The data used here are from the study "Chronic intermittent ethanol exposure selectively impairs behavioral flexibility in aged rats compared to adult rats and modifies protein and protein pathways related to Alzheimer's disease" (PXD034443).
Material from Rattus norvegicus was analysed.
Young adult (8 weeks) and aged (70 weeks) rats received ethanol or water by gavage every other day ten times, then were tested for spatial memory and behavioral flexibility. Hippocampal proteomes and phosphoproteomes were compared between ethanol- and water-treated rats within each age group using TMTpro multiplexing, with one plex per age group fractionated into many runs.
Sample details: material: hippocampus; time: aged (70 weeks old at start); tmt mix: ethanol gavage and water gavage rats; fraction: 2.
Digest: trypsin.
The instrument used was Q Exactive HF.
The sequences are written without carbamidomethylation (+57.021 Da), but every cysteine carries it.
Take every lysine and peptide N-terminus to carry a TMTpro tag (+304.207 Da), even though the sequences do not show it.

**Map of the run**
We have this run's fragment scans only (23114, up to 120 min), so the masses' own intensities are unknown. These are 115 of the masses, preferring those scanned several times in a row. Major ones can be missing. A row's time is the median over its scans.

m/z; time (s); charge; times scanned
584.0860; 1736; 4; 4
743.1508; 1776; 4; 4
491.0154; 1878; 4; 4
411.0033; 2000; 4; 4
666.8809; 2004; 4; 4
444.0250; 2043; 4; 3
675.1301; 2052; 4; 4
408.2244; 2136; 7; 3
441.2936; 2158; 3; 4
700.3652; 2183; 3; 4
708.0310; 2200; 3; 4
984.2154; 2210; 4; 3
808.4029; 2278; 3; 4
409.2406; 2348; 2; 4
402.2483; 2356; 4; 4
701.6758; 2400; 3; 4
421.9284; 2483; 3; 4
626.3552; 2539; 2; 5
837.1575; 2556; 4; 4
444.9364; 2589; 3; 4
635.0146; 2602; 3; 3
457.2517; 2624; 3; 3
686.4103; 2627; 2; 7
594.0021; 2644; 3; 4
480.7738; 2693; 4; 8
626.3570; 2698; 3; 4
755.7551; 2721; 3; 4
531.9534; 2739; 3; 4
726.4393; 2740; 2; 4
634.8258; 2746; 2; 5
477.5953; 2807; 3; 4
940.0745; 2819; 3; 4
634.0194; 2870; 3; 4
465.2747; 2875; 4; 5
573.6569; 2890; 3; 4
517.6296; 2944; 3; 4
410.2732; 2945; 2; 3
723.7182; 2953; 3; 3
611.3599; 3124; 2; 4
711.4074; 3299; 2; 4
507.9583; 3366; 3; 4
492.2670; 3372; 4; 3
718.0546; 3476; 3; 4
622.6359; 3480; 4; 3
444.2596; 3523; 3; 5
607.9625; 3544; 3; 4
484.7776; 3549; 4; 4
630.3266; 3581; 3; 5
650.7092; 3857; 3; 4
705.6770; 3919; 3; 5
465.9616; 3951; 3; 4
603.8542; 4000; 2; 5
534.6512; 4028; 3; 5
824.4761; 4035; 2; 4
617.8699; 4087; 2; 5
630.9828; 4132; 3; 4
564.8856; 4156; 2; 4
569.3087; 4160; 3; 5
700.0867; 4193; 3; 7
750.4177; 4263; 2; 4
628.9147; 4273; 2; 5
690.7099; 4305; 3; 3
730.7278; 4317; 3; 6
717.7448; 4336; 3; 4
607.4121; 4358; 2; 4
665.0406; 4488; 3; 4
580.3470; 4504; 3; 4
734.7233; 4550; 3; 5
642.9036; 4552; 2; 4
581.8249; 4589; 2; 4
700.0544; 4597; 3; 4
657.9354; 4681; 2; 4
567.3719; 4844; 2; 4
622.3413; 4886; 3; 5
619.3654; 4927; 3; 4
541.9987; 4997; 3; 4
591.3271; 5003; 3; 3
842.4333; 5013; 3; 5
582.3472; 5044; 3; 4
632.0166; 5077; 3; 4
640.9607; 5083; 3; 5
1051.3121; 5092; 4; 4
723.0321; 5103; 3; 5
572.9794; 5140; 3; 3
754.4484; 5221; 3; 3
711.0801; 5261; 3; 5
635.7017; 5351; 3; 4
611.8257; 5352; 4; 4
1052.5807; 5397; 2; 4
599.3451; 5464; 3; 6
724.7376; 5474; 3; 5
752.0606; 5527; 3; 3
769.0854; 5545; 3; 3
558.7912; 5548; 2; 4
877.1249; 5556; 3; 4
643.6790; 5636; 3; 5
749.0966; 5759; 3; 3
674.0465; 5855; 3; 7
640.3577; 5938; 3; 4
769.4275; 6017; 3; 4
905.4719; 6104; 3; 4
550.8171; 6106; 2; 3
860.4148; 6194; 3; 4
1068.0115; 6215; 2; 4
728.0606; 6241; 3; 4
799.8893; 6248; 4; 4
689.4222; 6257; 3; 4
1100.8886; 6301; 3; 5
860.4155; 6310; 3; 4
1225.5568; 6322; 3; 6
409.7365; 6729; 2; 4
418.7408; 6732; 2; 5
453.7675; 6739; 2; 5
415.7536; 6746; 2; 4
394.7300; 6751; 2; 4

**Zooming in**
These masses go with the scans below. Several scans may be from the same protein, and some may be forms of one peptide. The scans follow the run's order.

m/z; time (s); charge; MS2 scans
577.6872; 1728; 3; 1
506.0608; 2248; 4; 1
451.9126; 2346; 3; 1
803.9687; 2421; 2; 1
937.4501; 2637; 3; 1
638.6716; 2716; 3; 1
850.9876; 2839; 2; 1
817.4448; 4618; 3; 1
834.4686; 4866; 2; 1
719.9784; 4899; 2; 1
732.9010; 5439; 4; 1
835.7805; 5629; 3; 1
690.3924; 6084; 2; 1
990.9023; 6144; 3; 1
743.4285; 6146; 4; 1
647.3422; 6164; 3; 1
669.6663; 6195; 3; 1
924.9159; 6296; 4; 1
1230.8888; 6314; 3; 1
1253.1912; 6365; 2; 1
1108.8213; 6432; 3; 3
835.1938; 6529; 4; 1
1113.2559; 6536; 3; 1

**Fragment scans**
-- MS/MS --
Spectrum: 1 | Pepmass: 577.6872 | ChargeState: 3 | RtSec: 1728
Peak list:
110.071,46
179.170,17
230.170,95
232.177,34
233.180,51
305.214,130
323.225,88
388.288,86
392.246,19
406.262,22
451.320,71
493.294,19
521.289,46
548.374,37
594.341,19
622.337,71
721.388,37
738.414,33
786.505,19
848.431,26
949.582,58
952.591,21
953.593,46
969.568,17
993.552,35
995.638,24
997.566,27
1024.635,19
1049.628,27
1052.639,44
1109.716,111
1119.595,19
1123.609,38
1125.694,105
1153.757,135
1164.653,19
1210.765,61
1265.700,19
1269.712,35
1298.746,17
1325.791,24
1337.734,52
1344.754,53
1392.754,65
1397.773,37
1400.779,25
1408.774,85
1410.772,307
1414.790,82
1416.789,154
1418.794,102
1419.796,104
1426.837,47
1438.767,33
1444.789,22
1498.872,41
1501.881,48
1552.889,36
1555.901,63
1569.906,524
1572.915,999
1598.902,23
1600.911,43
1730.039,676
Shortlist: {"TSEPEKK": "55%"}
Source protein: NADH-cytochrome b5 reductase 2 (Cyb5r2, Q6AY12), if the peptide is right
Ions assigned:
m/z 305.21: tag ion
m/z 406.26: b1+
m/z 451.32: y1+
m/z 493.29: b2+
m/z 594.34: a3+
m/z 622.34: b3+
m/z 848.43: b5+
m/z 995.64: y3-NH3+
m/z 1109.72: y4+
m/z 1325.79: y6+

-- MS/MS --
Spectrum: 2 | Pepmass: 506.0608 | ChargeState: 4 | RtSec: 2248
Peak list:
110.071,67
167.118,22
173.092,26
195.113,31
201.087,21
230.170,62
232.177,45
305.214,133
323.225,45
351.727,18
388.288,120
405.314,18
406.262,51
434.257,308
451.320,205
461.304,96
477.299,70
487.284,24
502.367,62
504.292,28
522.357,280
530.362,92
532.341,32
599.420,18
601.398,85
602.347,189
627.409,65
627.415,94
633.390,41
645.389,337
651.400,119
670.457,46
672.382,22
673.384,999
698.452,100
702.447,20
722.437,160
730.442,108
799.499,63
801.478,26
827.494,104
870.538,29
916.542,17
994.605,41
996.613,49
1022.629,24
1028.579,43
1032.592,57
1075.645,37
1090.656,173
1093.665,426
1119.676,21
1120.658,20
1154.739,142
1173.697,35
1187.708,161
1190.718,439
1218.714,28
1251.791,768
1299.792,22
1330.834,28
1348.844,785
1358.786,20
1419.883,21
Shortlist: {"EAPAPPKAEAK": "99%"}
Source protein: Large ribosomal subunit protein uL23 (Rpl23a, P62752)
Ions assigned:
m/z 167.12: int(PP-CO)
m/z 173.09: int(AE-CO)
m/z 195.11: int(PP)
m/z 201.09: int(AE)
m/z 305.21: tag ion
m/z 406.26: a1+
m/z 434.26: b1+
m/z 451.32: y1+
m/z 477.30: a2+
m/z 487.28: b2-H2O+
m/z 502.37: int(PK-CO)
m/z 522.36: y2+
m/z 530.36: int(PK)
m/z 601.40: int(PKA)
m/z 602.35: b3+
m/z 627.42: int(PPK)
m/z 633.39: y3-H2O+
m/z 645.39: a4+
m/z 651.40: y3+
m/z 673.38: b4+
m/z 698.45: int(APPK)
m/z 722.44: y4+
m/z 730.44: int(PKAE)
m/z 801.48: int(PKAEA)
m/z 827.49: int(PPKAE)
m/z 1154.74: y5+
m/z 1251.79: y6+
m/z 1299.79: b7+
m/z 1330.83: y7-H2O+
m/z 1348.84: y7+
m/z 1419.88: y8+

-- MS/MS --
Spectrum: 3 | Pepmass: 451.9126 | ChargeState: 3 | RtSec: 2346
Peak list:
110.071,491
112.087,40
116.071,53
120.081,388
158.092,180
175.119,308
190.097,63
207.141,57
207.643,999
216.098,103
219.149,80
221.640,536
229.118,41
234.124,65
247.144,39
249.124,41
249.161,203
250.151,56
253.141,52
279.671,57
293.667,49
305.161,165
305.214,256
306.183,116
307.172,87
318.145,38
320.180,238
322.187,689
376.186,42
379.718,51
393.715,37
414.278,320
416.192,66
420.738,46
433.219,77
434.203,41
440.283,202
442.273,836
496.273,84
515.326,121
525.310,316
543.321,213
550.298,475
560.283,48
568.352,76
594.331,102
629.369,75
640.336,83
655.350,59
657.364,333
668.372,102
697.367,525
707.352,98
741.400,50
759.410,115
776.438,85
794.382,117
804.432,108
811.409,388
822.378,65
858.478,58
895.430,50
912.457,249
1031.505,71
Shortlist: {"HTNFVEFR": "99%"}
Source protein: AP-2 complex subunit sigma (Ap2s1, P62744)
Ions assigned:
m/z 110.07: imm. H
m/z 112.09: imm. R-NH3
m/z 120.08: imm. F
m/z 158.09: y1-NH3+
m/z 175.12: y1+
m/z 216.10: int(TN)
m/z 219.15: int(FV-CO)
m/z 221.64: b1++
m/z 229.12: int(VE)
m/z 247.14: int(FV)
m/z 305.16: y2-NH3+
m/z 305.21: tag ion
m/z 320.18: b3-H2O++
m/z 322.19: y2+
m/z 376.19: int(FVE)
m/z 393.72: b4-H2O++
m/z 414.28: a1+
m/z 433.22: y3-H2O+
m/z 434.20: y3-NH3+
m/z 442.27: b1+
m/z 515.33: a2+
m/z 525.31: b2-H2O+
m/z 543.32: b2+
m/z 550.30: y4+
m/z 629.37: a3+
m/z 640.34: b3-NH3+
m/z 657.36: b3+
m/z 697.37: y5+
m/z 776.44: a4+
m/z 794.38: y6-NH3+
m/z 804.43: b4+
m/z 811.41: y6+
m/z 895.43: y7-NH3+
m/z 912.46: y7+

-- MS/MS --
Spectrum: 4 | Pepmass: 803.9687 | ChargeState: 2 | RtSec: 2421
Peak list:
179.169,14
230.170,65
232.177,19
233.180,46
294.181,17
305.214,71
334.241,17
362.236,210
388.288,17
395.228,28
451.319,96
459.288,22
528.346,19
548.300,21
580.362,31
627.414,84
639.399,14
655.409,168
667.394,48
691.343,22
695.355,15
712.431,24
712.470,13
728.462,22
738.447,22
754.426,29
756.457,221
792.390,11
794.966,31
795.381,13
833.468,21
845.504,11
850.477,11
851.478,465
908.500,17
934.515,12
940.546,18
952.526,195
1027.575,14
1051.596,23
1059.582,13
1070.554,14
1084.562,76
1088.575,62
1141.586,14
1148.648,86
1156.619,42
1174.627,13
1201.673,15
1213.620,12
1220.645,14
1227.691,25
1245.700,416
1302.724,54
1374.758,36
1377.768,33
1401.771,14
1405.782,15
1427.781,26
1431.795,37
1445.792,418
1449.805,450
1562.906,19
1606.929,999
Shortlist: {"GPPVTPSSEK": "99%"}
Source protein: Cytoplasmic linker associated protein 1 (Clasp1, F1LNQ9)
Ions assigned:
m/z 294.18: int(PPV)
m/z 305.21: tag ion
m/z 334.24: a1+
m/z 362.24: b1+
m/z 395.23: int(PPVT)
m/z 451.32: y1+
m/z 459.29: b2+
m/z 528.35: a3+
m/z 580.36: y2+
m/z 627.41: a4+
m/z 655.41: b4+
m/z 667.39: y3+
m/z 728.46: a5+
m/z 738.45: b5-H2O+
m/z 754.43: y4+
m/z 756.46: b5+
m/z 794.97: precursor-H2O++
m/z 833.47: y5-H2O+
m/z 851.48: y5+
m/z 934.52: y6-H2O+
m/z 940.55: b7+
m/z 952.53: y6+
m/z 1027.58: b8+
m/z 1051.60: y7+
m/z 1148.65: y8+
m/z 1156.62: b9+
m/z 1227.69: y9-H2O+
m/z 1245.70: y9+
m/z 1606.93: precursor+

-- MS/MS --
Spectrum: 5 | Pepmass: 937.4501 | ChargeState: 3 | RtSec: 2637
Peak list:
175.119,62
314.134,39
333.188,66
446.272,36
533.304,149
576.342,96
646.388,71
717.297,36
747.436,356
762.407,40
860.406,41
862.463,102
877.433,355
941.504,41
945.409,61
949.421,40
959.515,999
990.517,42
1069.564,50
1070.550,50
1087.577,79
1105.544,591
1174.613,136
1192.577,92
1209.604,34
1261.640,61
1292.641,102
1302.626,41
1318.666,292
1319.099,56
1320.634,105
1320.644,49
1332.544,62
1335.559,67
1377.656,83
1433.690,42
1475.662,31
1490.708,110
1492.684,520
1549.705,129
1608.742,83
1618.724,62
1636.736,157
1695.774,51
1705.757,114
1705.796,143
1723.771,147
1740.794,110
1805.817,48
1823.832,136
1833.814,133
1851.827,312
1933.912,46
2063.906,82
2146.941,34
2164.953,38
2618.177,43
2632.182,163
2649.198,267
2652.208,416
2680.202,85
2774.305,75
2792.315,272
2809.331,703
Shortlist: {"RDGEDLDSQGDGSSQPDTISIASR": "99%"}
Source protein: Triple functional domain protein (Trio, F1M0Z1)
Ions assigned:
m/z 175.12: y1+
m/z 314.13: int(PDT)
m/z 333.19: y3+
m/z 446.27: y4+
m/z 533.30: y5+
m/z 576.34: b2+
m/z 646.39: y6+
m/z 747.44: y7+
m/z 762.41: b4+
m/z 860.41: b5-NH3+
m/z 862.46: y8+
m/z 877.43: b5+
m/z 941.50: y9-H2O+
m/z 959.52: y9+
m/z 990.52: b6+
m/z 1069.56: y10-H2O+
m/z 1070.55: y10-NH3+
m/z 1087.58: y10+
m/z 1105.54: b7+
m/z 1174.61: y11+
m/z 1192.58: b8+
m/z 1261.64: y12+
m/z 1292.64: a9+
m/z 1302.63: b9-H2O+
m/z 1318.67: y13+
m/z 1320.63: b9+
m/z 1377.66: b10+
m/z 1433.69: y14+
m/z 1475.66: b11-NH3+
m/z 1490.71: y15+
m/z 1492.68: b11+
m/z 1549.71: b12+
m/z 1608.74: a13+
m/z 1618.72: b13-H2O+
m/z 1636.74: b13+
m/z 1695.77: a14+
m/z 1705.76: b14-H2O+
m/z 1705.80: y17+
m/z 1723.77: b14+
m/z 1823.83: a15+
m/z 1833.81: b15-H2O+
m/z 1851.83: b15+
m/z 1933.91: y19+
m/z 2063.91: b17+
m/z 2146.94: b18-H2O+
m/z 2164.95: b18+

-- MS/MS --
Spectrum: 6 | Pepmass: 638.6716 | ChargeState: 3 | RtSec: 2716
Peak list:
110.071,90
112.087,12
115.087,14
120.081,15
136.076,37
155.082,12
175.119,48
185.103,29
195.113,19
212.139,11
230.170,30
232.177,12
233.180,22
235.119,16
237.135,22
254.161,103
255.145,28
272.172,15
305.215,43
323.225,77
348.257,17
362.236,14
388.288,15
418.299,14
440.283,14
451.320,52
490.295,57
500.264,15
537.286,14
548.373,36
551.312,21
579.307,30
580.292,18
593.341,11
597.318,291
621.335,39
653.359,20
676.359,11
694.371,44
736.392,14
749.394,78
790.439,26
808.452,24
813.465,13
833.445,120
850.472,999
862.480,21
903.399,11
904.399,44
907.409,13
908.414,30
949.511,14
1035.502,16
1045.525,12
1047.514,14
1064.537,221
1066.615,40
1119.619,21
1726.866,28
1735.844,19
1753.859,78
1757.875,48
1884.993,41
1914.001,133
Shortlist: {"GQMQISDPRPPMPR": "99%"}
Source protein: Cleavage stimulation factor subunit 2, tau variant (Cstf2t, A0ABK0L6W5)
Ions assigned:
m/z 112.09: imm. R-NH3
m/z 175.12: y1+
m/z 195.11: int(PP)
m/z 254.16: y2-H2O+
m/z 255.15: y2-NH3+
m/z 272.17: y2+
m/z 305.22: tag ion
m/z 362.24: b1+
m/z 490.30: b2+
m/z 500.26: y4+
m/z 579.31: int(PRPPM)
m/z 580.29: y5-NH3+
m/z 593.34: a3+
m/z 597.32: y5+
m/z 621.34: b3+
m/z 676.36: int(PRPPMP)
m/z 736.39: y6-NH3+
m/z 749.39: b4+
m/z 833.45: y7-NH3+
m/z 850.47: y7+
m/z 862.48: b5+
m/z 949.51: b6+
m/z 1035.50: y9-NH3+
m/z 1047.51: b7-NH3+
m/z 1064.54: b7+
m/z 1914.00: precursor+

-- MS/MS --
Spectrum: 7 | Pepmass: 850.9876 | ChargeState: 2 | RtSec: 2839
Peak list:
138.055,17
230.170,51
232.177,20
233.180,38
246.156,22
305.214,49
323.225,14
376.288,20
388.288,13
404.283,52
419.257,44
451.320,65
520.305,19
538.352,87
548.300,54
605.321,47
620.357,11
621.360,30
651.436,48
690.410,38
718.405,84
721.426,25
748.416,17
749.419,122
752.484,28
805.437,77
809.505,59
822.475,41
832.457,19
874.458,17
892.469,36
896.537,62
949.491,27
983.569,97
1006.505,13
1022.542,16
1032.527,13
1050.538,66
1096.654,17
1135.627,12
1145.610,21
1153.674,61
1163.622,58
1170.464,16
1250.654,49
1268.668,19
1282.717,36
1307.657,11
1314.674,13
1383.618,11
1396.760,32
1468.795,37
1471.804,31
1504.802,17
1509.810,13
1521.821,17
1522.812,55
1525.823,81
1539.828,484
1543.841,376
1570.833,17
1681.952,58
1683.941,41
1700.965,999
Shortlist: {"NEGLSSGTLSK": "99%"}
Source protein: Triple functional domain protein (Trio, F1M0Z1)
Ions assigned:
m/z 305.21: tag ion
m/z 419.26: b1+
m/z 451.32: y1+
m/z 520.31: a2+
m/z 538.35: y2+
m/z 548.30: b2+
m/z 605.32: b3+
m/z 651.44: y3+
m/z 690.41: a4+
m/z 718.41: b4+
m/z 752.48: y4+
m/z 805.44: b5+
m/z 809.51: y5+
m/z 874.46: b6-H2O+
m/z 892.47: b6+
m/z 896.54: y6+
m/z 949.49: b7+
m/z 983.57: y7+
m/z 1022.54: a8+
m/z 1032.53: b8-H2O+
m/z 1050.54: b8+
m/z 1096.65: y8+
m/z 1135.63: a9+
m/z 1145.61: b9-H2O+
m/z 1153.67: y9+
m/z 1163.62: b9+
m/z 1250.65: b10+
m/z 1282.72: y10+
m/z 1700.97: precursor+

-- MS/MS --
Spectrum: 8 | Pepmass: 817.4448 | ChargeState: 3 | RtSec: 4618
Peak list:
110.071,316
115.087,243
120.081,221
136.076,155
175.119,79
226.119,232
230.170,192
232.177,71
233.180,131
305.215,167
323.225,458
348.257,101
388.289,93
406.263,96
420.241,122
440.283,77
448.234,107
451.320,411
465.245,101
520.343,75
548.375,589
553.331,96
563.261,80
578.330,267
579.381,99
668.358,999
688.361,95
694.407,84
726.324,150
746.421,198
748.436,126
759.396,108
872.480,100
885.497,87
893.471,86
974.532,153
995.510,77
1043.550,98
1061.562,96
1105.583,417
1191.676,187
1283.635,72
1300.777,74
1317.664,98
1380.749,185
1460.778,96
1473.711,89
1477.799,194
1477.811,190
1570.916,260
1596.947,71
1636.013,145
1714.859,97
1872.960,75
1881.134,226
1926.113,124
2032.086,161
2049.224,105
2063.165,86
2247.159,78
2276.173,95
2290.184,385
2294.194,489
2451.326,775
Shortlist: {"DGPNALTPPPTTPEWVK and a sodium ion in place of a proton (+21.982 Da), position not fixed by the fragments": "40%"}
Source protein: Sodium/potassium-transporting ATPase subunit alpha-3 (Atp1a3, P06687) (or a close relative), if the peptide is right
Ions assigned:
m/z 305.22: tag ion
m/z 420.24: b1+
m/z 451.32: y1+
m/z 688.36: b4+
m/z 759.40: b5+
m/z 872.48: b6+
m/z 1380.75: y9+
m/z 1460.78: y10-NH3+
m/z 1477.80: y10+
m/z 1714.86: b14+

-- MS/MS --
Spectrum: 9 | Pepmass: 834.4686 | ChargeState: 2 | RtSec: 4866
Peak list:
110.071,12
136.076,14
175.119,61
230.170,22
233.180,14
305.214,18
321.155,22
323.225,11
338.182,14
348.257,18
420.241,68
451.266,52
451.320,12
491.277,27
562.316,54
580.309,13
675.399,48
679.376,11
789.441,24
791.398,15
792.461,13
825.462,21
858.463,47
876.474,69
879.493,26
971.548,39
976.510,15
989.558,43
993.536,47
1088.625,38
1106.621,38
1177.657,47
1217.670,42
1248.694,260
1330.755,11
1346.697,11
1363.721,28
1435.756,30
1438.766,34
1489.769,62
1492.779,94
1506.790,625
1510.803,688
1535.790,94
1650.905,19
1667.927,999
Shortlist: {"DAAINSLVEIYR": "99%"}
Source protein: Cytoplasmic linker associated protein 1 (Clasp1, F1LNQ9)
Ions assigned:
m/z 136.08: imm. Y
m/z 175.12: y1+
m/z 305.21: tag ion
m/z 321.16: y2-NH3+
m/z 338.18: y2+
m/z 420.24: b1+
m/z 451.27: y3+
m/z 491.28: b2+
m/z 562.32: b3+
m/z 580.31: y4+
m/z 675.40: b4+
m/z 679.38: y5+
m/z 789.44: b5+
m/z 792.46: y6+
m/z 825.46: precursor-H2O++
m/z 858.46: b6-H2O+
m/z 876.47: b6+
m/z 879.49: y7+
m/z 971.55: b7-H2O+
m/z 976.51: y8-NH3+
m/z 989.56: b7+
m/z 993.54: y8+
m/z 1088.63: b8+
m/z 1106.62: y9+
m/z 1177.66: y10+
m/z 1217.67: b9+
m/z 1248.69: y11+
m/z 1330.76: b10+
m/z 1667.93: precursor+

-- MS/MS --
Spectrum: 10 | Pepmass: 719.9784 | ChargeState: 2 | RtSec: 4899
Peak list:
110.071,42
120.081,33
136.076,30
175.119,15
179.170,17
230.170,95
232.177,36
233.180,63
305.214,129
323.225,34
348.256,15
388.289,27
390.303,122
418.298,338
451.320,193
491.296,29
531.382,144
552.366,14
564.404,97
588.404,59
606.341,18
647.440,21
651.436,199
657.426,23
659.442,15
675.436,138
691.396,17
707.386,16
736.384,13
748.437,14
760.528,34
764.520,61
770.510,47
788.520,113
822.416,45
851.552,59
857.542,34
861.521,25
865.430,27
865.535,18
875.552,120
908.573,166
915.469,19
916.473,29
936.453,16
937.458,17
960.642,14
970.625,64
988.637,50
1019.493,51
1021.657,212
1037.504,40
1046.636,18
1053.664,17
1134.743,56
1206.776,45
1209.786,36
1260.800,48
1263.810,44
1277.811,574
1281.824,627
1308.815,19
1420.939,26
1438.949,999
Shortlist: {"ILGSISLK": "99%"}
Source protein: Peroxisomal biogenesis factor 3 (Pex3, Q9JJK4)
Ions assigned:
m/z 305.21: tag ion
m/z 390.30: a1+
m/z 418.30: b1+
m/z 451.32: y1+
m/z 531.38: b2+
m/z 564.40: y2+
m/z 588.40: b3+
m/z 647.44: a4+
m/z 651.44: y3+
m/z 657.43: b4-H2O+
m/z 675.44: b4+
m/z 760.53: a5+
m/z 764.52: y4+
m/z 770.51: b5-H2O+
m/z 788.52: b5+
m/z 851.55: y5+
m/z 857.54: b6-H2O+
m/z 875.55: b6+
m/z 908.57: y6+
m/z 960.64: a7+
m/z 970.63: b7-H2O+
m/z 988.64: b7+
m/z 1021.66: y7+
m/z 1438.95: precursor+

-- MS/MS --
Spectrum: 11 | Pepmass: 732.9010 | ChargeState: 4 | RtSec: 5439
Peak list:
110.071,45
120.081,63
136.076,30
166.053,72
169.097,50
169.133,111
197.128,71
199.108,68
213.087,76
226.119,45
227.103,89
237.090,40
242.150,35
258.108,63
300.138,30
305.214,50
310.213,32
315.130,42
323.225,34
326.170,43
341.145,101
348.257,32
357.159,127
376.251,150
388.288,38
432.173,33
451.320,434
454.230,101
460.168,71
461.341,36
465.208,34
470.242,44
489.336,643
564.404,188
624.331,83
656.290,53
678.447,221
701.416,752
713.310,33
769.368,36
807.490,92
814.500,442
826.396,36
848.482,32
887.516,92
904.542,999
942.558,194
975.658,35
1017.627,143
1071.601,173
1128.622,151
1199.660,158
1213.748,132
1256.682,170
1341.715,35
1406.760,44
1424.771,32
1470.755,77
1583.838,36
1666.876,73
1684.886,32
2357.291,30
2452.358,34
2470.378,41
Shortlist: {"AIPDLQEGAGPAMCPVLPENLK": "99%"}
Source protein: NAC alpha domain containing (Nacad, A0ABK0L8A8)
Ions assigned:
m/z 169.10: int(PA)
m/z 169.13: int(PV-CO)
m/z 197.13: int(PV)
m/z 199.11: int(PE-CO)
m/z 213.09: int(PD)
m/z 226.12: int(AGP)
m/z 227.10: int(PE)
m/z 242.15: int(LQ)
m/z 258.11: int(QE)
m/z 300.14: int(PAM)
m/z 305.21: tag ion
m/z 310.21: int(PVL)
m/z 315.13: int(QEG)
m/z 326.17: int(IPD)
m/z 341.15: int(PEN)
m/z 348.26: a1+
m/z 357.16: int(CPV)
m/z 376.25: b1+
m/z 451.32: y1+
m/z 454.23: int(PDLQ)
m/z 460.17: int(PAMC)
m/z 461.34: a2+
m/z 470.24: int(CPVL)
m/z 489.34: b2+
m/z 564.40: y2+
m/z 656.29: int(PAMCPV)
m/z 678.45: y3+
m/z 701.42: b4+
m/z 807.49: y4+
m/z 814.50: b5+
m/z 887.52: y5-NH3+
m/z 904.54: y5+
m/z 942.56: b6+
m/z 1017.63: y6+
m/z 1071.60: b7+
m/z 1128.62: b8+
m/z 1199.66: b9+
m/z 1213.75: y8+
m/z 1256.68: b10+
m/z 1406.76: b12-H2O+
m/z 1424.77: b12+

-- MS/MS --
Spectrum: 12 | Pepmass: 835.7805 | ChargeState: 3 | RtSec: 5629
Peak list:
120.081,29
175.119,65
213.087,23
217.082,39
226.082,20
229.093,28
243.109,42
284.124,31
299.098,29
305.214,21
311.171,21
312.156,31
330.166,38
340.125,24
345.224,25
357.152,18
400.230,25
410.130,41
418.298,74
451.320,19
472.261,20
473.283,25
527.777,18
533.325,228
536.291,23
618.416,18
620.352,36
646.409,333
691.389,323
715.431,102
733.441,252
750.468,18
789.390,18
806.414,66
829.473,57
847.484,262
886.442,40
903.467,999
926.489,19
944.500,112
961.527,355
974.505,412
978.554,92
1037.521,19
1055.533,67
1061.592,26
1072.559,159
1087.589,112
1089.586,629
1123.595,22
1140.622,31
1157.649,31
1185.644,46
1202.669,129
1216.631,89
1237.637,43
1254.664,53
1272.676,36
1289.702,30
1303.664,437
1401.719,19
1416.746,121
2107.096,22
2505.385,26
Shortlist: {"LDLSNNQISELAPDAFQGLR": "99%"}
Source protein: Slit homolog 2 protein (Slit2, Q9WVC1)
Ions assigned:
m/z 120.08: imm. F
m/z 175.12: y1+
m/z 213.09: int(PD)
m/z 217.08: int(SE)
m/z 229.09: int(NN)
m/z 243.11: int(NQ)
m/z 284.12: int(APD)
m/z 305.21: tag ion
m/z 312.16: int(ISE-H2O)
m/z 330.17: int(ISE)
m/z 345.22: y3+
m/z 357.15: int(NNQ)
m/z 418.30: b1+
m/z 473.28: y4+
m/z 533.33: b2+
m/z 618.42: a3+
m/z 620.35: y5+
m/z 646.41: b3+
m/z 691.39: y6+
m/z 715.43: b4-H2O+
m/z 733.44: b4+
m/z 789.39: y7-NH3+
m/z 806.41: y7+
m/z 829.47: b5-H2O+
m/z 847.48: b5+
m/z 886.44: y8-NH3+
m/z 903.47: y8+
m/z 944.50: b6-NH3+
m/z 961.53: b6+
m/z 974.51: y9+
m/z 1061.59: a7+
m/z 1072.56: b7-NH3+
m/z 1087.59: y10+
m/z 1089.59: b7+
m/z 1185.64: b8-NH3+
m/z 1202.67: b8+
m/z 1216.63: y11+
m/z 1272.68: b9-NH3+
m/z 1289.70: b9+
m/z 1303.66: y12+
m/z 1401.72: b10-NH3+
m/z 1416.75: y13+

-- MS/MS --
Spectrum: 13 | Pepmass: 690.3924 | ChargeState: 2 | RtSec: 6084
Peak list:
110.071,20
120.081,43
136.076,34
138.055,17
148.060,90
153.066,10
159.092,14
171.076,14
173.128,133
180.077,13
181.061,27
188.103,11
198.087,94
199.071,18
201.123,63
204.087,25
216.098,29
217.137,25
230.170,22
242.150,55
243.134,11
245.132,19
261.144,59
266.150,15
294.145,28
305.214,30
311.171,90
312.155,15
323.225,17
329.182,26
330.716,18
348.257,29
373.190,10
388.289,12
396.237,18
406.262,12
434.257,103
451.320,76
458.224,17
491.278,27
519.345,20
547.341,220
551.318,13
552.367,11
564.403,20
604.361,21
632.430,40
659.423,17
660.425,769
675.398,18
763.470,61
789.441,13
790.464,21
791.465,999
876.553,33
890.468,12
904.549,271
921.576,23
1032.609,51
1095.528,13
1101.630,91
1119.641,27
Shortlist: {"Q[Deamidated]LLMLQSLE": "99%"}
Source protein: AP-2 complex subunit sigma (Ap2s1, P62744)
Ions assigned:
m/z 148.06: y1+
m/z 173.13: int(SL-CO)
m/z 188.10: int(QS-CO)
m/z 198.09: int(QS-H2O)
m/z 201.12: int(SL)
m/z 216.10: int(QS)
m/z 217.14: int(LM-CO)
m/z 242.15: int(LQ)
m/z 243.13: y2-H2O+
m/z 245.13: int(LM)
m/z 261.14: y2+
m/z 305.21: tag ion
m/z 311.17: int(LQS-H2O)
m/z 329.18: int(LQS)
m/z 373.19: int(MLQ)
m/z 406.26: a1+
m/z 434.26: b1+
m/z 458.22: y4-H2O+
m/z 519.35: a2+
m/z 547.34: b2+
m/z 632.43: a3+
m/z 660.43: b3+
m/z 763.47: a4+
m/z 791.47: b4+
m/z 876.55: a5+
m/z 904.55: b5+
m/z 1032.61: b6+
m/z 1101.63: b7-H2O+
m/z 1119.64: b7+

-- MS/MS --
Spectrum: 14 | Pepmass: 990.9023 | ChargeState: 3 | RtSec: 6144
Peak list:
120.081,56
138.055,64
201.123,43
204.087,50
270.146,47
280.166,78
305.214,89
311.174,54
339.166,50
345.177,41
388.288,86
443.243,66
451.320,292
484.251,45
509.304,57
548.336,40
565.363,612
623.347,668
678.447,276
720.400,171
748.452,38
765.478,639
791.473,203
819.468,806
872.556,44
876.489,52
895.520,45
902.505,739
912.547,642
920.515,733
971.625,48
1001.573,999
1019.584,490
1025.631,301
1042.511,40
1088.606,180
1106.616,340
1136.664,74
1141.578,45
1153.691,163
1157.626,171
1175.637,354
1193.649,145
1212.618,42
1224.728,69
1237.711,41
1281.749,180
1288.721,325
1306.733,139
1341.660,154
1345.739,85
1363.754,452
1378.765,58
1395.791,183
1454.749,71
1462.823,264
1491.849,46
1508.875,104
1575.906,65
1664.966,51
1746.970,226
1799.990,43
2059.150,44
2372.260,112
Shortlist: {"GFNPVTVSSLGVLNGAQLFSLNK": "99%"}
Source protein: Epidermal growth factor receptor kinase substrate 8 (Eps8, F1M3L7)
Ions assigned:
m/z 120.08: imm. F
m/z 201.12: int(VT)
m/z 305.21: tag ion
m/z 311.17: int(NPV)
m/z 345.18: int(SSLG)
m/z 451.32: y1+
m/z 509.30: b2+
m/z 548.34: y2-NH3+
m/z 565.36: y2+
m/z 623.35: b3+
m/z 678.45: y3+
m/z 720.40: b4+
m/z 748.45: y4-NH3+
m/z 765.48: y4+
m/z 791.47: a5+
m/z 819.47: b5+
m/z 895.52: y5-NH3+
m/z 902.51: b6-H2O+
m/z 912.55: y5+
m/z 920.52: b6+
m/z 1001.57: b7-H2O+
m/z 1019.58: b7+
m/z 1025.63: y6+
m/z 1088.61: b8-H2O+
m/z 1106.62: b8+
m/z 1136.66: y7-NH3+
m/z 1153.69: y7+
m/z 1175.64: b9-H2O+
m/z 1193.65: b9+
m/z 1224.73: y8+
m/z 1281.75: y9+
m/z 1288.72: b10-H2O+
m/z 1306.73: b10+
m/z 1345.74: b11-H2O+
m/z 1363.75: b11+
m/z 1378.77: y10-NH3+
m/z 1395.79: y10+
m/z 1462.82: b12+
m/z 1491.85: y11-NH3+
m/z 1508.88: y11+
m/z 1575.91: b13+
m/z 1664.97: y13+
m/z 1746.97: b15+
m/z 1799.99: b16-H2O+
m/z 2059.15: b18+

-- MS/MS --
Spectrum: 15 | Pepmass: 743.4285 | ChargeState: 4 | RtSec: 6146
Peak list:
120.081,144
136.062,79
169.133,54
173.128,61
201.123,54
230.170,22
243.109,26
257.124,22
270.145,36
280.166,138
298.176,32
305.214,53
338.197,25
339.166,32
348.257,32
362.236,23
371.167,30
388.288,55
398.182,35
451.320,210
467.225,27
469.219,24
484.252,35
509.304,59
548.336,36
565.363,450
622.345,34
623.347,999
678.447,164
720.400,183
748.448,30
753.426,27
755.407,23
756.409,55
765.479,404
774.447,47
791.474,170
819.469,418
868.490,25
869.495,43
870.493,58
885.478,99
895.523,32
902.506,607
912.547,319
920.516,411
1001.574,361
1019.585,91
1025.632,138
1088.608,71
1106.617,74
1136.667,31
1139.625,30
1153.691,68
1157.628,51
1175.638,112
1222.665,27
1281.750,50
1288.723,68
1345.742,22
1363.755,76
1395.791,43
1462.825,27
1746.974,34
The same neutral mass as scan 14, at another charge and at about the same time. The peaks in common include that scan's y2+, y3+, y4+, y5+, y6+, y7+, y9+ and y10+.
Shortlist: {"GFNPVTVSSLGVLNGAQLFSLNK": "99%"}
Source protein: Epidermal growth factor receptor kinase substrate 8 (Eps8, F1M3L7)
Ions assigned:
m/z 120.08: imm. F
m/z 173.13: int(VT-CO)
m/z 201.12: int(VT)
m/z 243.11: int(NGA)
m/z 257.12: int(GAQ)
m/z 280.17: int(PVT-H2O)
m/z 298.18: int(PVT)
m/z 305.21: tag ion
m/z 362.24: b1+
m/z 371.17: int(NGAQ)
m/z 451.32: y1+
m/z 509.30: b2+
m/z 548.34: y2-NH3+
m/z 565.36: y2+
m/z 623.35: b3+
m/z 678.45: y3+
m/z 720.40: b4+
m/z 748.45: y4-NH3+
m/z 765.48: y4+
m/z 791.47: a5+
m/z 819.47: b5+
m/z 895.52: y5-NH3+
m/z 902.51: b6-H2O+
m/z 912.55: y5+
m/z 920.52: b6+
m/z 1001.57: b7-H2O+
m/z 1019.59: b7+
m/z 1025.63: y6+
m/z 1088.61: b8-H2O+
m/z 1106.62: b8+
m/z 1136.67: y7-NH3+
m/z 1153.69: y7+
m/z 1175.64: b9-H2O+
m/z 1281.75: y9+
m/z 1288.72: b10-H2O+
m/z 1345.74: b11-H2O+
m/z 1363.76: b11+
m/z 1395.79: y10+
m/z 1462.83: b12+
m/z 1746.97: b15+

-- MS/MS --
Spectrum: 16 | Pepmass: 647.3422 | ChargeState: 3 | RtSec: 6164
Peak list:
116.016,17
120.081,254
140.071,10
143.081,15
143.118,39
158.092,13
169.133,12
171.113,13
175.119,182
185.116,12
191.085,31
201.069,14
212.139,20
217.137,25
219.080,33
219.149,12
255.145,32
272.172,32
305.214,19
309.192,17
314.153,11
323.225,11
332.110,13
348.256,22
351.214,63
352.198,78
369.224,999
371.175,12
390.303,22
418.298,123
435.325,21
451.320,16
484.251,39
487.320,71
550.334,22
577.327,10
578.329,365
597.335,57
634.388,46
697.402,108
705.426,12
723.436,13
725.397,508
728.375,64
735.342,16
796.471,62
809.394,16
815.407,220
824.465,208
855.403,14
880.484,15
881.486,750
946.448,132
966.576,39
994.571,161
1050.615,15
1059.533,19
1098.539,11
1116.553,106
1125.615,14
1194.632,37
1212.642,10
Shortlist: {"LCFVGLMSMIDPPR": "99%"}
Source protein: Sodium/potassium-transporting ATPase subunit alpha-3 (Atp1a3, P06687) (or a close relative)
Ions assigned:
m/z 120.08: imm. F
m/z 143.12: int(GL-CO)
m/z 158.09: y1-NH3+
m/z 171.11: int(GL)
m/z 175.12: y1+
m/z 185.12: y3++
m/z 191.09: int(MS-CO)
m/z 201.07: int(MS-H2O)
m/z 219.08: int(MS)
m/z 255.15: y2-NH3+
m/z 272.17: y2+
m/z 305.21: tag ion
m/z 351.21: y3-H2O+
m/z 352.20: y3-NH3+
m/z 369.22: y3+
m/z 390.30: a1+
m/z 418.30: b1+
m/z 484.25: y4+
m/z 550.33: a2+
m/z 578.33: b2+
m/z 597.34: y5+
m/z 697.40: a3+
m/z 725.40: b3+
m/z 728.38: y6+
m/z 796.47: a4+
m/z 815.41: y7+
m/z 824.47: b4+
m/z 881.49: b5+
m/z 946.45: y8+
m/z 966.58: a6+
m/z 994.57: b6+
m/z 1059.53: y9+
m/z 1098.54: y10-H2O+
m/z 1116.55: y10+
m/z 1125.62: b7+
m/z 1194.63: b8-H2O+
m/z 1212.64: b8+

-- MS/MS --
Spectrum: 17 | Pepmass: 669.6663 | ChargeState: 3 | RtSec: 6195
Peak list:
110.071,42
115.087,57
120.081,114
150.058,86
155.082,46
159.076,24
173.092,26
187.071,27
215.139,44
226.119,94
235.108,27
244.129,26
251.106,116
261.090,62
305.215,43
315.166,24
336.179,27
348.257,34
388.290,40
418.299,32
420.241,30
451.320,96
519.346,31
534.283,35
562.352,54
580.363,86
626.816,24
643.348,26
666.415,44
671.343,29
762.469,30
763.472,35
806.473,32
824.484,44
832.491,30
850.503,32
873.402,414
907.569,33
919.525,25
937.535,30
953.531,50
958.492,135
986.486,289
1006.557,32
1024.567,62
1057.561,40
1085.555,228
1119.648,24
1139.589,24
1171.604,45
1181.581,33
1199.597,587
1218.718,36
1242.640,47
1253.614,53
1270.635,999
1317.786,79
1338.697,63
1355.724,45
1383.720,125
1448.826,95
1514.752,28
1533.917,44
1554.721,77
Shortlist: {"DNHSDIVNAIMELTM": "99%"}
Source protein: NAC alpha domain containing (Nacad, A0ABK0L8A8)
Ions assigned:
m/z 110.07: imm. H
m/z 150.06: y1+
m/z 215.14: int(LT)
m/z 251.11: y2+
m/z 261.09: int(ME)
m/z 305.22: tag ion
m/z 336.18: b3++
m/z 420.24: b1+
m/z 534.28: b2+
m/z 626.82: b9-H2O++
m/z 643.35: a3+
m/z 671.34: b3+
m/z 873.40: b5+
m/z 958.49: a6+
m/z 986.49: b6+
m/z 1057.56: a7+
m/z 1085.56: b7+
m/z 1171.60: a8+
m/z 1181.58: b8-H2O+
m/z 1199.60: b8+
m/z 1242.64: a9+
m/z 1253.61: b9-NH3+
m/z 1270.64: b9+
m/z 1355.72: a10+
m/z 1383.72: b10+
m/z 1514.75: b11+

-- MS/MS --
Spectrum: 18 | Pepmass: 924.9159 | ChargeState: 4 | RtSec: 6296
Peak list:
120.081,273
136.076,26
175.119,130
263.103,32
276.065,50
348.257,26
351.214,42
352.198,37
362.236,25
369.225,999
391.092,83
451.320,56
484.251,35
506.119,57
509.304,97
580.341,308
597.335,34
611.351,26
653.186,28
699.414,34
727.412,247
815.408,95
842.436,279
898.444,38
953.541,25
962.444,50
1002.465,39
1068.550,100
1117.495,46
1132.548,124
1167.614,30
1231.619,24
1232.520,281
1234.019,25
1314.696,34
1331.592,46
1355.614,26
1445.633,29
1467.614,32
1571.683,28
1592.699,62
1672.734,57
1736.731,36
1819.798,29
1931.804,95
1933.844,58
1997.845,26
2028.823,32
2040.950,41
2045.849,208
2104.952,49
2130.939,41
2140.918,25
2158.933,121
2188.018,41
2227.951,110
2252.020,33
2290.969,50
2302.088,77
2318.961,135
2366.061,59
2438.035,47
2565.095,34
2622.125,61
Against scan 16, the neutral mass is about 1756.63 Da heavier. Shared peaks include scan 16's y1+, y3+, y4+, y5+ and y7+.
Shortlist: {"GFAFDCDDVNFTTDNLCFVGLM[Oxidation]SMIDPPR and a sodium ion in place of a proton (+21.982 Da), position not fixed by the fragments": "85%"}
Source protein: Sodium/potassium-transporting ATPase subunit alpha-3 (Atp1a3, P06687)
Ions assigned:
m/z 120.08: imm. F
m/z 175.12: y1+
m/z 263.10: int(FD)
m/z 276.07: int(DC)
m/z 351.21: y3-H2O+
m/z 352.20: y3-NH3+
m/z 362.24: b1+
m/z 369.23: y3+
m/z 391.09: int(DCD)
m/z 484.25: y4+
m/z 506.12: int(DCDD)
m/z 509.30: b2+
m/z 580.34: b3+
m/z 597.34: y5+
m/z 699.41: a4+
m/z 727.41: b4+
m/z 815.41: y7+
m/z 842.44: b5+
m/z 898.44: y8-CH4SO+
m/z 962.44: y8+
m/z 1002.47: b6+
m/z 1068.55: y10-CH4SO+
m/z 1117.50: b7+
m/z 1132.55: y10+
m/z 1167.61: y11-CH4SO+
m/z 1231.62: y11+
m/z 1232.52: b8+
m/z 1314.70: y12-CH4SO+
m/z 1331.59: b9+
m/z 1445.63: b10+
m/z 1592.70: b11+
m/z 1931.80: b14+
m/z 2028.82: b15-NH3+
m/z 2040.95: y18-CH4SO+
m/z 2045.85: b15+
m/z 2104.95: y18+
m/z 2130.94: a16+
m/z 2140.92: b16-H2O+
m/z 2158.93: b16+
m/z 2188.02: y19-CH4SO+
m/z 2252.02: y19+
m/z 2290.97: a17+
m/z 2318.96: b17+
m/z 2366.06: y20+
m/z 2565.10: b19+
m/z 2622.13: b20+

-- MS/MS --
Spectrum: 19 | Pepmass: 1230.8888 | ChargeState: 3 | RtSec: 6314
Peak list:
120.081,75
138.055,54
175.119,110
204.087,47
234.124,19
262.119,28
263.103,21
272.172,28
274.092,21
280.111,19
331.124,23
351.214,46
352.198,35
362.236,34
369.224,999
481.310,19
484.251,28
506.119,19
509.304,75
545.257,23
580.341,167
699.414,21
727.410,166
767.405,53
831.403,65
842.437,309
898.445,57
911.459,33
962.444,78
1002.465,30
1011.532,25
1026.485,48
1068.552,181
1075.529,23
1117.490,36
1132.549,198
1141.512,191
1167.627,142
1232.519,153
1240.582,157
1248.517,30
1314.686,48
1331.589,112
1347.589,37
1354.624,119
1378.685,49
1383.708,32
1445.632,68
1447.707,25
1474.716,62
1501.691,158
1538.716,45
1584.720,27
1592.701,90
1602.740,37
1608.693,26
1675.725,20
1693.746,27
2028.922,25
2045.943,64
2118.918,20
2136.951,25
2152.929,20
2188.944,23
Relative to scan 18, this peptide measures about 5.99 Da lighter. Recurring here: scan 18's b7+, b8+, b9+, b10+, b11+, y1+, y3+ and y4+.
Shortlist: {"GFAFDCDDVNFTTDNLCFVGLM[Oxidation]SM[Oxidation]IDPPR": "99%"}
Source protein: Sodium/potassium-transporting ATPase subunit alpha-3 (Atp1a3, P06687)
Ions assigned:
m/z 120.08: imm. F
m/z 175.12: y1+
m/z 234.12: int(NF-CO)
m/z 262.12: int(NF)
m/z 263.10: int(FD)
m/z 272.17: y2+
m/z 331.12: int(TDN)
m/z 351.21: y3-H2O+
m/z 352.20: y3-NH3+
m/z 362.24: b1+
m/z 369.22: y3+
m/z 481.31: a2+
m/z 484.25: y4+
m/z 506.12: int(DCDD)
m/z 509.30: b2+
m/z 580.34: b3+
m/z 699.41: a4+
m/z 727.41: b4+
m/z 767.41: y7-CH4SO+
m/z 831.40: y7+
m/z 842.44: b5+
m/z 1002.47: b6+
m/z 1117.49: b7+
m/z 1232.52: b8+
m/z 1331.59: b9+
m/z 1445.63: b10+
m/z 1592.70: b11+
m/z 1675.73: b12-H2O+
m/z 1693.75: b12+
m/z 2136.95: b16+

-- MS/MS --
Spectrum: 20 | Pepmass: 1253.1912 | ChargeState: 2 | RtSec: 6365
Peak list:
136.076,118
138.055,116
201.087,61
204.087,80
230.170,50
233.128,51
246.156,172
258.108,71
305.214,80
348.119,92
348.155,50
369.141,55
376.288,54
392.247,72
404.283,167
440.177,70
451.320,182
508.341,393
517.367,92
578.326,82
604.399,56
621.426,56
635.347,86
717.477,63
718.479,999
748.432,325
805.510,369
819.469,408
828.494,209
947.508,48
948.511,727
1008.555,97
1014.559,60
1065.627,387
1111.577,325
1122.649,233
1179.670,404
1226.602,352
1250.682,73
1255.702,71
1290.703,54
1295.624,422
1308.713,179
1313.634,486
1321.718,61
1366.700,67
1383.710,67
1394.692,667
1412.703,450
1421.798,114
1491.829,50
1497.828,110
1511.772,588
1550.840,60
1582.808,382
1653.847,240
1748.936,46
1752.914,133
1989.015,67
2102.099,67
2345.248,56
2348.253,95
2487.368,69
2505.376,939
Shortlist: {"VLSTSTDLEAAVADALLLGDAR": "90%"}
Source protein: Cytoplasmic linker associated protein 1 (Clasp1, F1LNQ9)
Ions assigned:
m/z 246.16: y2+
m/z 305.21: tag ion
m/z 376.29: a1+
m/z 404.28: b1+
m/z 517.37: b2+
m/z 604.40: b3+
m/z 828.49: y8+
m/z 1008.56: b7+
m/z 1014.56: y10+
m/z 1250.68: b9+
m/z 1255.70: y13+
m/z 1321.72: b10+
m/z 1491.83: b12+
m/z 1497.83: y15+
m/z 1748.94: b15+
m/z 1989.02: y20+
m/z 2102.10: y21+
m/z 2505.38: precursor+

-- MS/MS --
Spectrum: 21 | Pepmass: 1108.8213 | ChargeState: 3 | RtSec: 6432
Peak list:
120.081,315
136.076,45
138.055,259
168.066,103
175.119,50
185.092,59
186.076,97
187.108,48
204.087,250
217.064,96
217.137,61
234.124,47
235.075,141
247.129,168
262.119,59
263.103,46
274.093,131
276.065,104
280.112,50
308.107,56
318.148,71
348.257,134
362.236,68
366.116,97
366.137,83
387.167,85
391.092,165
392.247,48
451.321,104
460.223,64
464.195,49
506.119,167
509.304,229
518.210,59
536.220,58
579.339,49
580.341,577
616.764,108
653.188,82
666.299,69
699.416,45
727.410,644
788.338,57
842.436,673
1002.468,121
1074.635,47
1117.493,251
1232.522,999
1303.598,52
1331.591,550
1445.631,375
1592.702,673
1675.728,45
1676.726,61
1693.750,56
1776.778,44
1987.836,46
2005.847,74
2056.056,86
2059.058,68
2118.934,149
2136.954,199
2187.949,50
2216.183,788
Compared with scan 19, this peptide measures about 366.20 Da lighter. Recurring here: that scan's b6+, b7+, b8+, b9+, b10+, b11+, b12+ and b16+.
Shortlist: {"GFAFDCDDVNFTTDNLCFVGLM[Oxidation]SMID": "55%", "GFAFDCDDVNFTTDNLCFVGLMSM[Oxidation]ID": "45%"}
These differ only in where the modification sits.
Source protein: Sodium/potassium-transporting ATPase subunit alpha-3 (Atp1a3, P06687)
Ions assigned, taking the likeliest candidate:
m/z 120.08: imm. F
m/z 217.06: int(M[Oxidation]S-H2O)
m/z 234.12: int(NF-CO)
m/z 235.08: int(M[Oxidation]S)
m/z 247.13: y2+
m/z 262.12: int(NF)
m/z 263.10: int(FD)
m/z 276.07: int(DC)
m/z 280.11: int(CF-CO)
m/z 308.11: int(CF)
m/z 318.15: int(GLM[Oxidation])
m/z 362.24: b1+
m/z 366.12: int(M[Oxidation]SM)
m/z 391.09: int(DCD)
m/z 464.20: int(CFVG)
m/z 506.12: int(DCDD)
m/z 509.30: b2+
m/z 580.34: b3+
m/z 699.42: a4+
m/z 727.41: b4+
m/z 842.44: b5+
m/z 1002.47: b6+
m/z 1117.49: b7+
m/z 1232.52: b8+
m/z 1303.60: a9+
m/z 1331.59: b9+
m/z 1445.63: b10+
m/z 1592.70: b11+
m/z 1675.73: b12-H2O+
m/z 1676.73: b12-NH3+
m/z 1693.75: b12+
m/z 1776.78: b13-H2O+
m/z 2005.85: b15-H2O+
m/z 2118.93: b16-H2O+
m/z 2136.95: b16+

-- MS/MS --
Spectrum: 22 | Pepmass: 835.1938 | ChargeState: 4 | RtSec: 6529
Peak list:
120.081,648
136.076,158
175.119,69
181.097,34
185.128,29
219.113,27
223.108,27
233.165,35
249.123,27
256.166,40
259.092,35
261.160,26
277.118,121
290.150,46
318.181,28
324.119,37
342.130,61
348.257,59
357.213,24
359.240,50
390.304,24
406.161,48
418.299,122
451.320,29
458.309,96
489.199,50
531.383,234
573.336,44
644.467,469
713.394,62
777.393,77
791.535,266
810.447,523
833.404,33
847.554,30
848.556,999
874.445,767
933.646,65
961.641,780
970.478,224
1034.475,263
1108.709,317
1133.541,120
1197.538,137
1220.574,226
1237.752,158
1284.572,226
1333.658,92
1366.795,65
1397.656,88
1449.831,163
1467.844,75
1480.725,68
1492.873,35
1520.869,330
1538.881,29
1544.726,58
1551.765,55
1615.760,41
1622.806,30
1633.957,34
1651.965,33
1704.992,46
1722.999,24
Shortlist: {"ILIFGLFEETALAAFLSYCPGM[Oxidation]DVALR": "99%"}
Source protein: Sodium/potassium-transporting ATPase subunit alpha-3 (Atp1a3, P06687)
Ions assigned:
m/z 120.08: imm. F
m/z 136.08: imm. Y
m/z 175.12: y1+
m/z 185.13: int(AL)
m/z 219.11: int(AF)
m/z 233.17: int(IF-CO)
m/z 249.12: int(FE-CO)
m/z 256.17: int(ALA)
m/z 259.09: int(EE)
m/z 261.16: int(IF)
m/z 277.12: int(FE)
m/z 290.15: int(AAF)
m/z 318.18: int(IFG)
m/z 357.21: int(TALA)
m/z 359.24: y3+
m/z 390.30: a1+
m/z 406.16: int(FEE)
m/z 418.30: b1+
m/z 458.31: y4+
m/z 531.38: b2+
m/z 573.34: y5+
m/z 644.47: b3+
m/z 713.39: y7-CH4SO+
m/z 777.39: y7+
m/z 791.54: b4+
m/z 810.45: y8-CH4SO+
m/z 848.56: b5+
m/z 874.45: y8+
m/z 933.65: a6+
m/z 961.64: b6+
m/z 970.48: y9-CH4SO+
m/z 1034.48: y9+
m/z 1108.71: b7+
m/z 1133.54: y10-CH4SO+
m/z 1197.54: y10+
m/z 1220.57: y11-CH4SO+
m/z 1237.75: b8+
m/z 1284.57: y11+
m/z 1333.66: y12-CH4SO+
m/z 1366.80: b9+
m/z 1397.66: y12+
m/z 1449.83: b10-H2O+
m/z 1467.84: b10+
m/z 1480.73: y13-CH4SO+
m/z 1520.87: b11-H2O+
m/z 1538.88: b11+
m/z 1544.73: y13+
m/z 1551.77: y14-CH4SO+
m/z 1615.76: y14+
m/z 1622.81: y15-CH4SO+
m/z 1633.96: b12-H2O+
m/z 1651.97: b12+
m/z 1704.99: b13-H2O+
m/z 1723.00: b13+

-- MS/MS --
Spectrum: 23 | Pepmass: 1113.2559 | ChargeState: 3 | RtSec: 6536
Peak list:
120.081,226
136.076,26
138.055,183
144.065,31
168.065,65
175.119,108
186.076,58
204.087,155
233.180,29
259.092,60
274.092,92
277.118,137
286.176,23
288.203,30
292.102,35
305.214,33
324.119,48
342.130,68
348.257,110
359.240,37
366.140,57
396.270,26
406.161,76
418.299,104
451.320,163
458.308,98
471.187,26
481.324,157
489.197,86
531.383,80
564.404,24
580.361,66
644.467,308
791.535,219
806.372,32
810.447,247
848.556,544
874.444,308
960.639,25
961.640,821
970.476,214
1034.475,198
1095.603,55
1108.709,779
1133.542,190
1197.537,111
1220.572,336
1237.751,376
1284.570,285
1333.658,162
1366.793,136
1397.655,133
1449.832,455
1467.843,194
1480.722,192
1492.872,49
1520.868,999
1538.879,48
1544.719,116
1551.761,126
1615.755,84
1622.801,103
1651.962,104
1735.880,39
The same neutral mass as scan 22, in a different charge state and at about the same time. The peaks in common include scan 22's y4+, y8+, y9+, y10+, y11+, y12+, y13+ and y14+.
Shortlist: {"ILIFGLFEETALAAFLSYCPGM[Oxidation]DVALR": "99%"}
Source protein: Sodium/potassium-transporting ATPase subunit alpha-3 (Atp1a3, P06687)
Ions assigned:
m/z 120.08: imm. F
m/z 136.08: imm. Y
m/z 175.12: y1+
m/z 259.09: int(EE)
m/z 277.12: int(FE)
m/z 286.18: int(TAL)
m/z 288.20: y2+
m/z 305.21: tag ion
m/z 359.24: y3+
m/z 406.16: int(FEE)
m/z 418.30: b1+
m/z 458.31: y4+
m/z 531.38: b2+
m/z 644.47: b3+
m/z 791.54: b4+
m/z 810.45: y8-CH4SO+
m/z 848.56: b5+
m/z 874.44: y8+
m/z 961.64: b6+
m/z 970.48: y9-CH4SO+
m/z 1034.48: y9+
m/z 1108.71: b7+
m/z 1133.54: y10-CH4SO+
m/z 1197.54: y10+
m/z 1220.57: y11-CH4SO+
m/z 1237.75: b8+
m/z 1284.57: y11+
m/z 1333.66: y12-CH4SO+
m/z 1366.79: b9+
m/z 1397.66: y12+
m/z 1449.83: b10-H2O+
m/z 1467.84: b10+
m/z 1480.72: y13-CH4SO+
m/z 1520.87: b11-H2O+
m/z 1538.88: b11+
m/z 1544.72: y13+
m/z 1551.76: y14-CH4SO+
m/z 1615.76: y14+
m/z 1622.80: y15-CH4SO+
m/z 1651.96: b12+
m/z 1735.88: y16-CH4SO+

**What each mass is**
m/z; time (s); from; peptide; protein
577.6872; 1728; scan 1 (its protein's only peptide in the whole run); TSEPEKK (uncertain); Cyb5r2, if the peptide is right (rests on one peptide)
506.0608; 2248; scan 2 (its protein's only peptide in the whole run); EAPAPPKAEAK; Rpl23a (rests on one peptide)
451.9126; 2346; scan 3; HTNFVEFR; Ap2s1
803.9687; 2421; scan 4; GPPVTPSSEK; Clasp1
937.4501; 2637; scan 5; RDGEDLDSQGDGSSQPDTISIASR; Trio
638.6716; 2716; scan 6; GQMQISDPRPPMPR; Cstf2t
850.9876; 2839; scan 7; NEGLSSGTLSK; Trio
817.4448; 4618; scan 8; DGPNALTPPPTTPEWVK plus a sodium ion in place of a proton (+21.982 Da), site not determined (only a guess); Atp1a3 (or a close relative), if the peptide is right
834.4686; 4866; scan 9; DAAINSLVEIYR; Clasp1
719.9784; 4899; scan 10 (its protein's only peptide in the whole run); ILGSISLK; Pex3 (rests on one peptide)
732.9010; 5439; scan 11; AIPDLQEGAGPAMCPVLPENLK; Nacad
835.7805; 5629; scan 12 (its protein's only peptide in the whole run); LDLSNNQISELAPDAFQGLR; Slit2 (rests on one peptide)
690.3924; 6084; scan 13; Q[Deamidated]LLMLQSLE; Ap2s1
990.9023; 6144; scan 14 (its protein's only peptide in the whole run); GFNPVTVSSLGVLNGAQLFSLNK; Eps8 (rests on one peptide)
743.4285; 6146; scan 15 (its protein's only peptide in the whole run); GFNPVTVSSLGVLNGAQLFSLNK; Eps8 (rests on one peptide)
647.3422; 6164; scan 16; LCFVGLMSMIDPPR; Atp1a3 (or a close relative)
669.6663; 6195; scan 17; DNHSDIVNAIMELTM; Nacad
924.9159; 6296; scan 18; GFAFDCDDVNFTTDNLCFVGLM[Oxidation]SMIDPPR with a sodium ion in place of a proton (+21.982 Da); the site is not settled; Atp1a3
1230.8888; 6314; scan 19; GFAFDCDDVNFTTDNLCFVGLM[Oxidation]SM[Oxidation]IDPPR; Atp1a3
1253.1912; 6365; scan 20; VLSTSTDLEAAVADALLLGDAR; Clasp1
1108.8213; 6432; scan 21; GFAFDCDDVNFTTDNLCFVGLM[Oxidation]SMID (site uncertain); Atp1a3
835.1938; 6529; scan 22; ILIFGLFEETALAAFLSYCPGM[Oxidation]DVALR; Atp1a3
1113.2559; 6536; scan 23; ILIFGLFEETALAAFLSYCPGM[Oxidation]DVALR; Atp1a3

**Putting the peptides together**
- Scans 3 and 13: 2 peptides of AP-2 complex subunit sigma (Ap2s1, P62744). These scans cover residues 46-53 and 134-142 of its 142 residues.
- Scans 4, 9 and 20: 3 peptides of Cytoplasmic linker associated protein 1 (Clasp1, F1LNQ9). These scans cover residues 185-196, 716-725 and 802-823 of its 1578 residues.
- Scans 5 and 7: 2 peptides of Triple functional domain protein (Trio, F1M0Z1). These scans cover residues 1620-1643 and 1836-1846 of its 3100 residues.
- Scans 11 and 17: 2 peptides of NAC alpha domain containing (Nacad, A0ABK0L8A8). These scans cover residues 589-610 and 1656-1670 of its 1670 residues.
- Scans 16, 18, 19, 21, 22 and 23: 4 peptides of Sodium/potassium-transporting ATPase subunit alpha-3 (Atp1a3, P06687). These scans cover residues 558-586 and 943-969 of its 1013 residues. 1 of the peptides could also come from a close relative. Scan 8 may belong here too.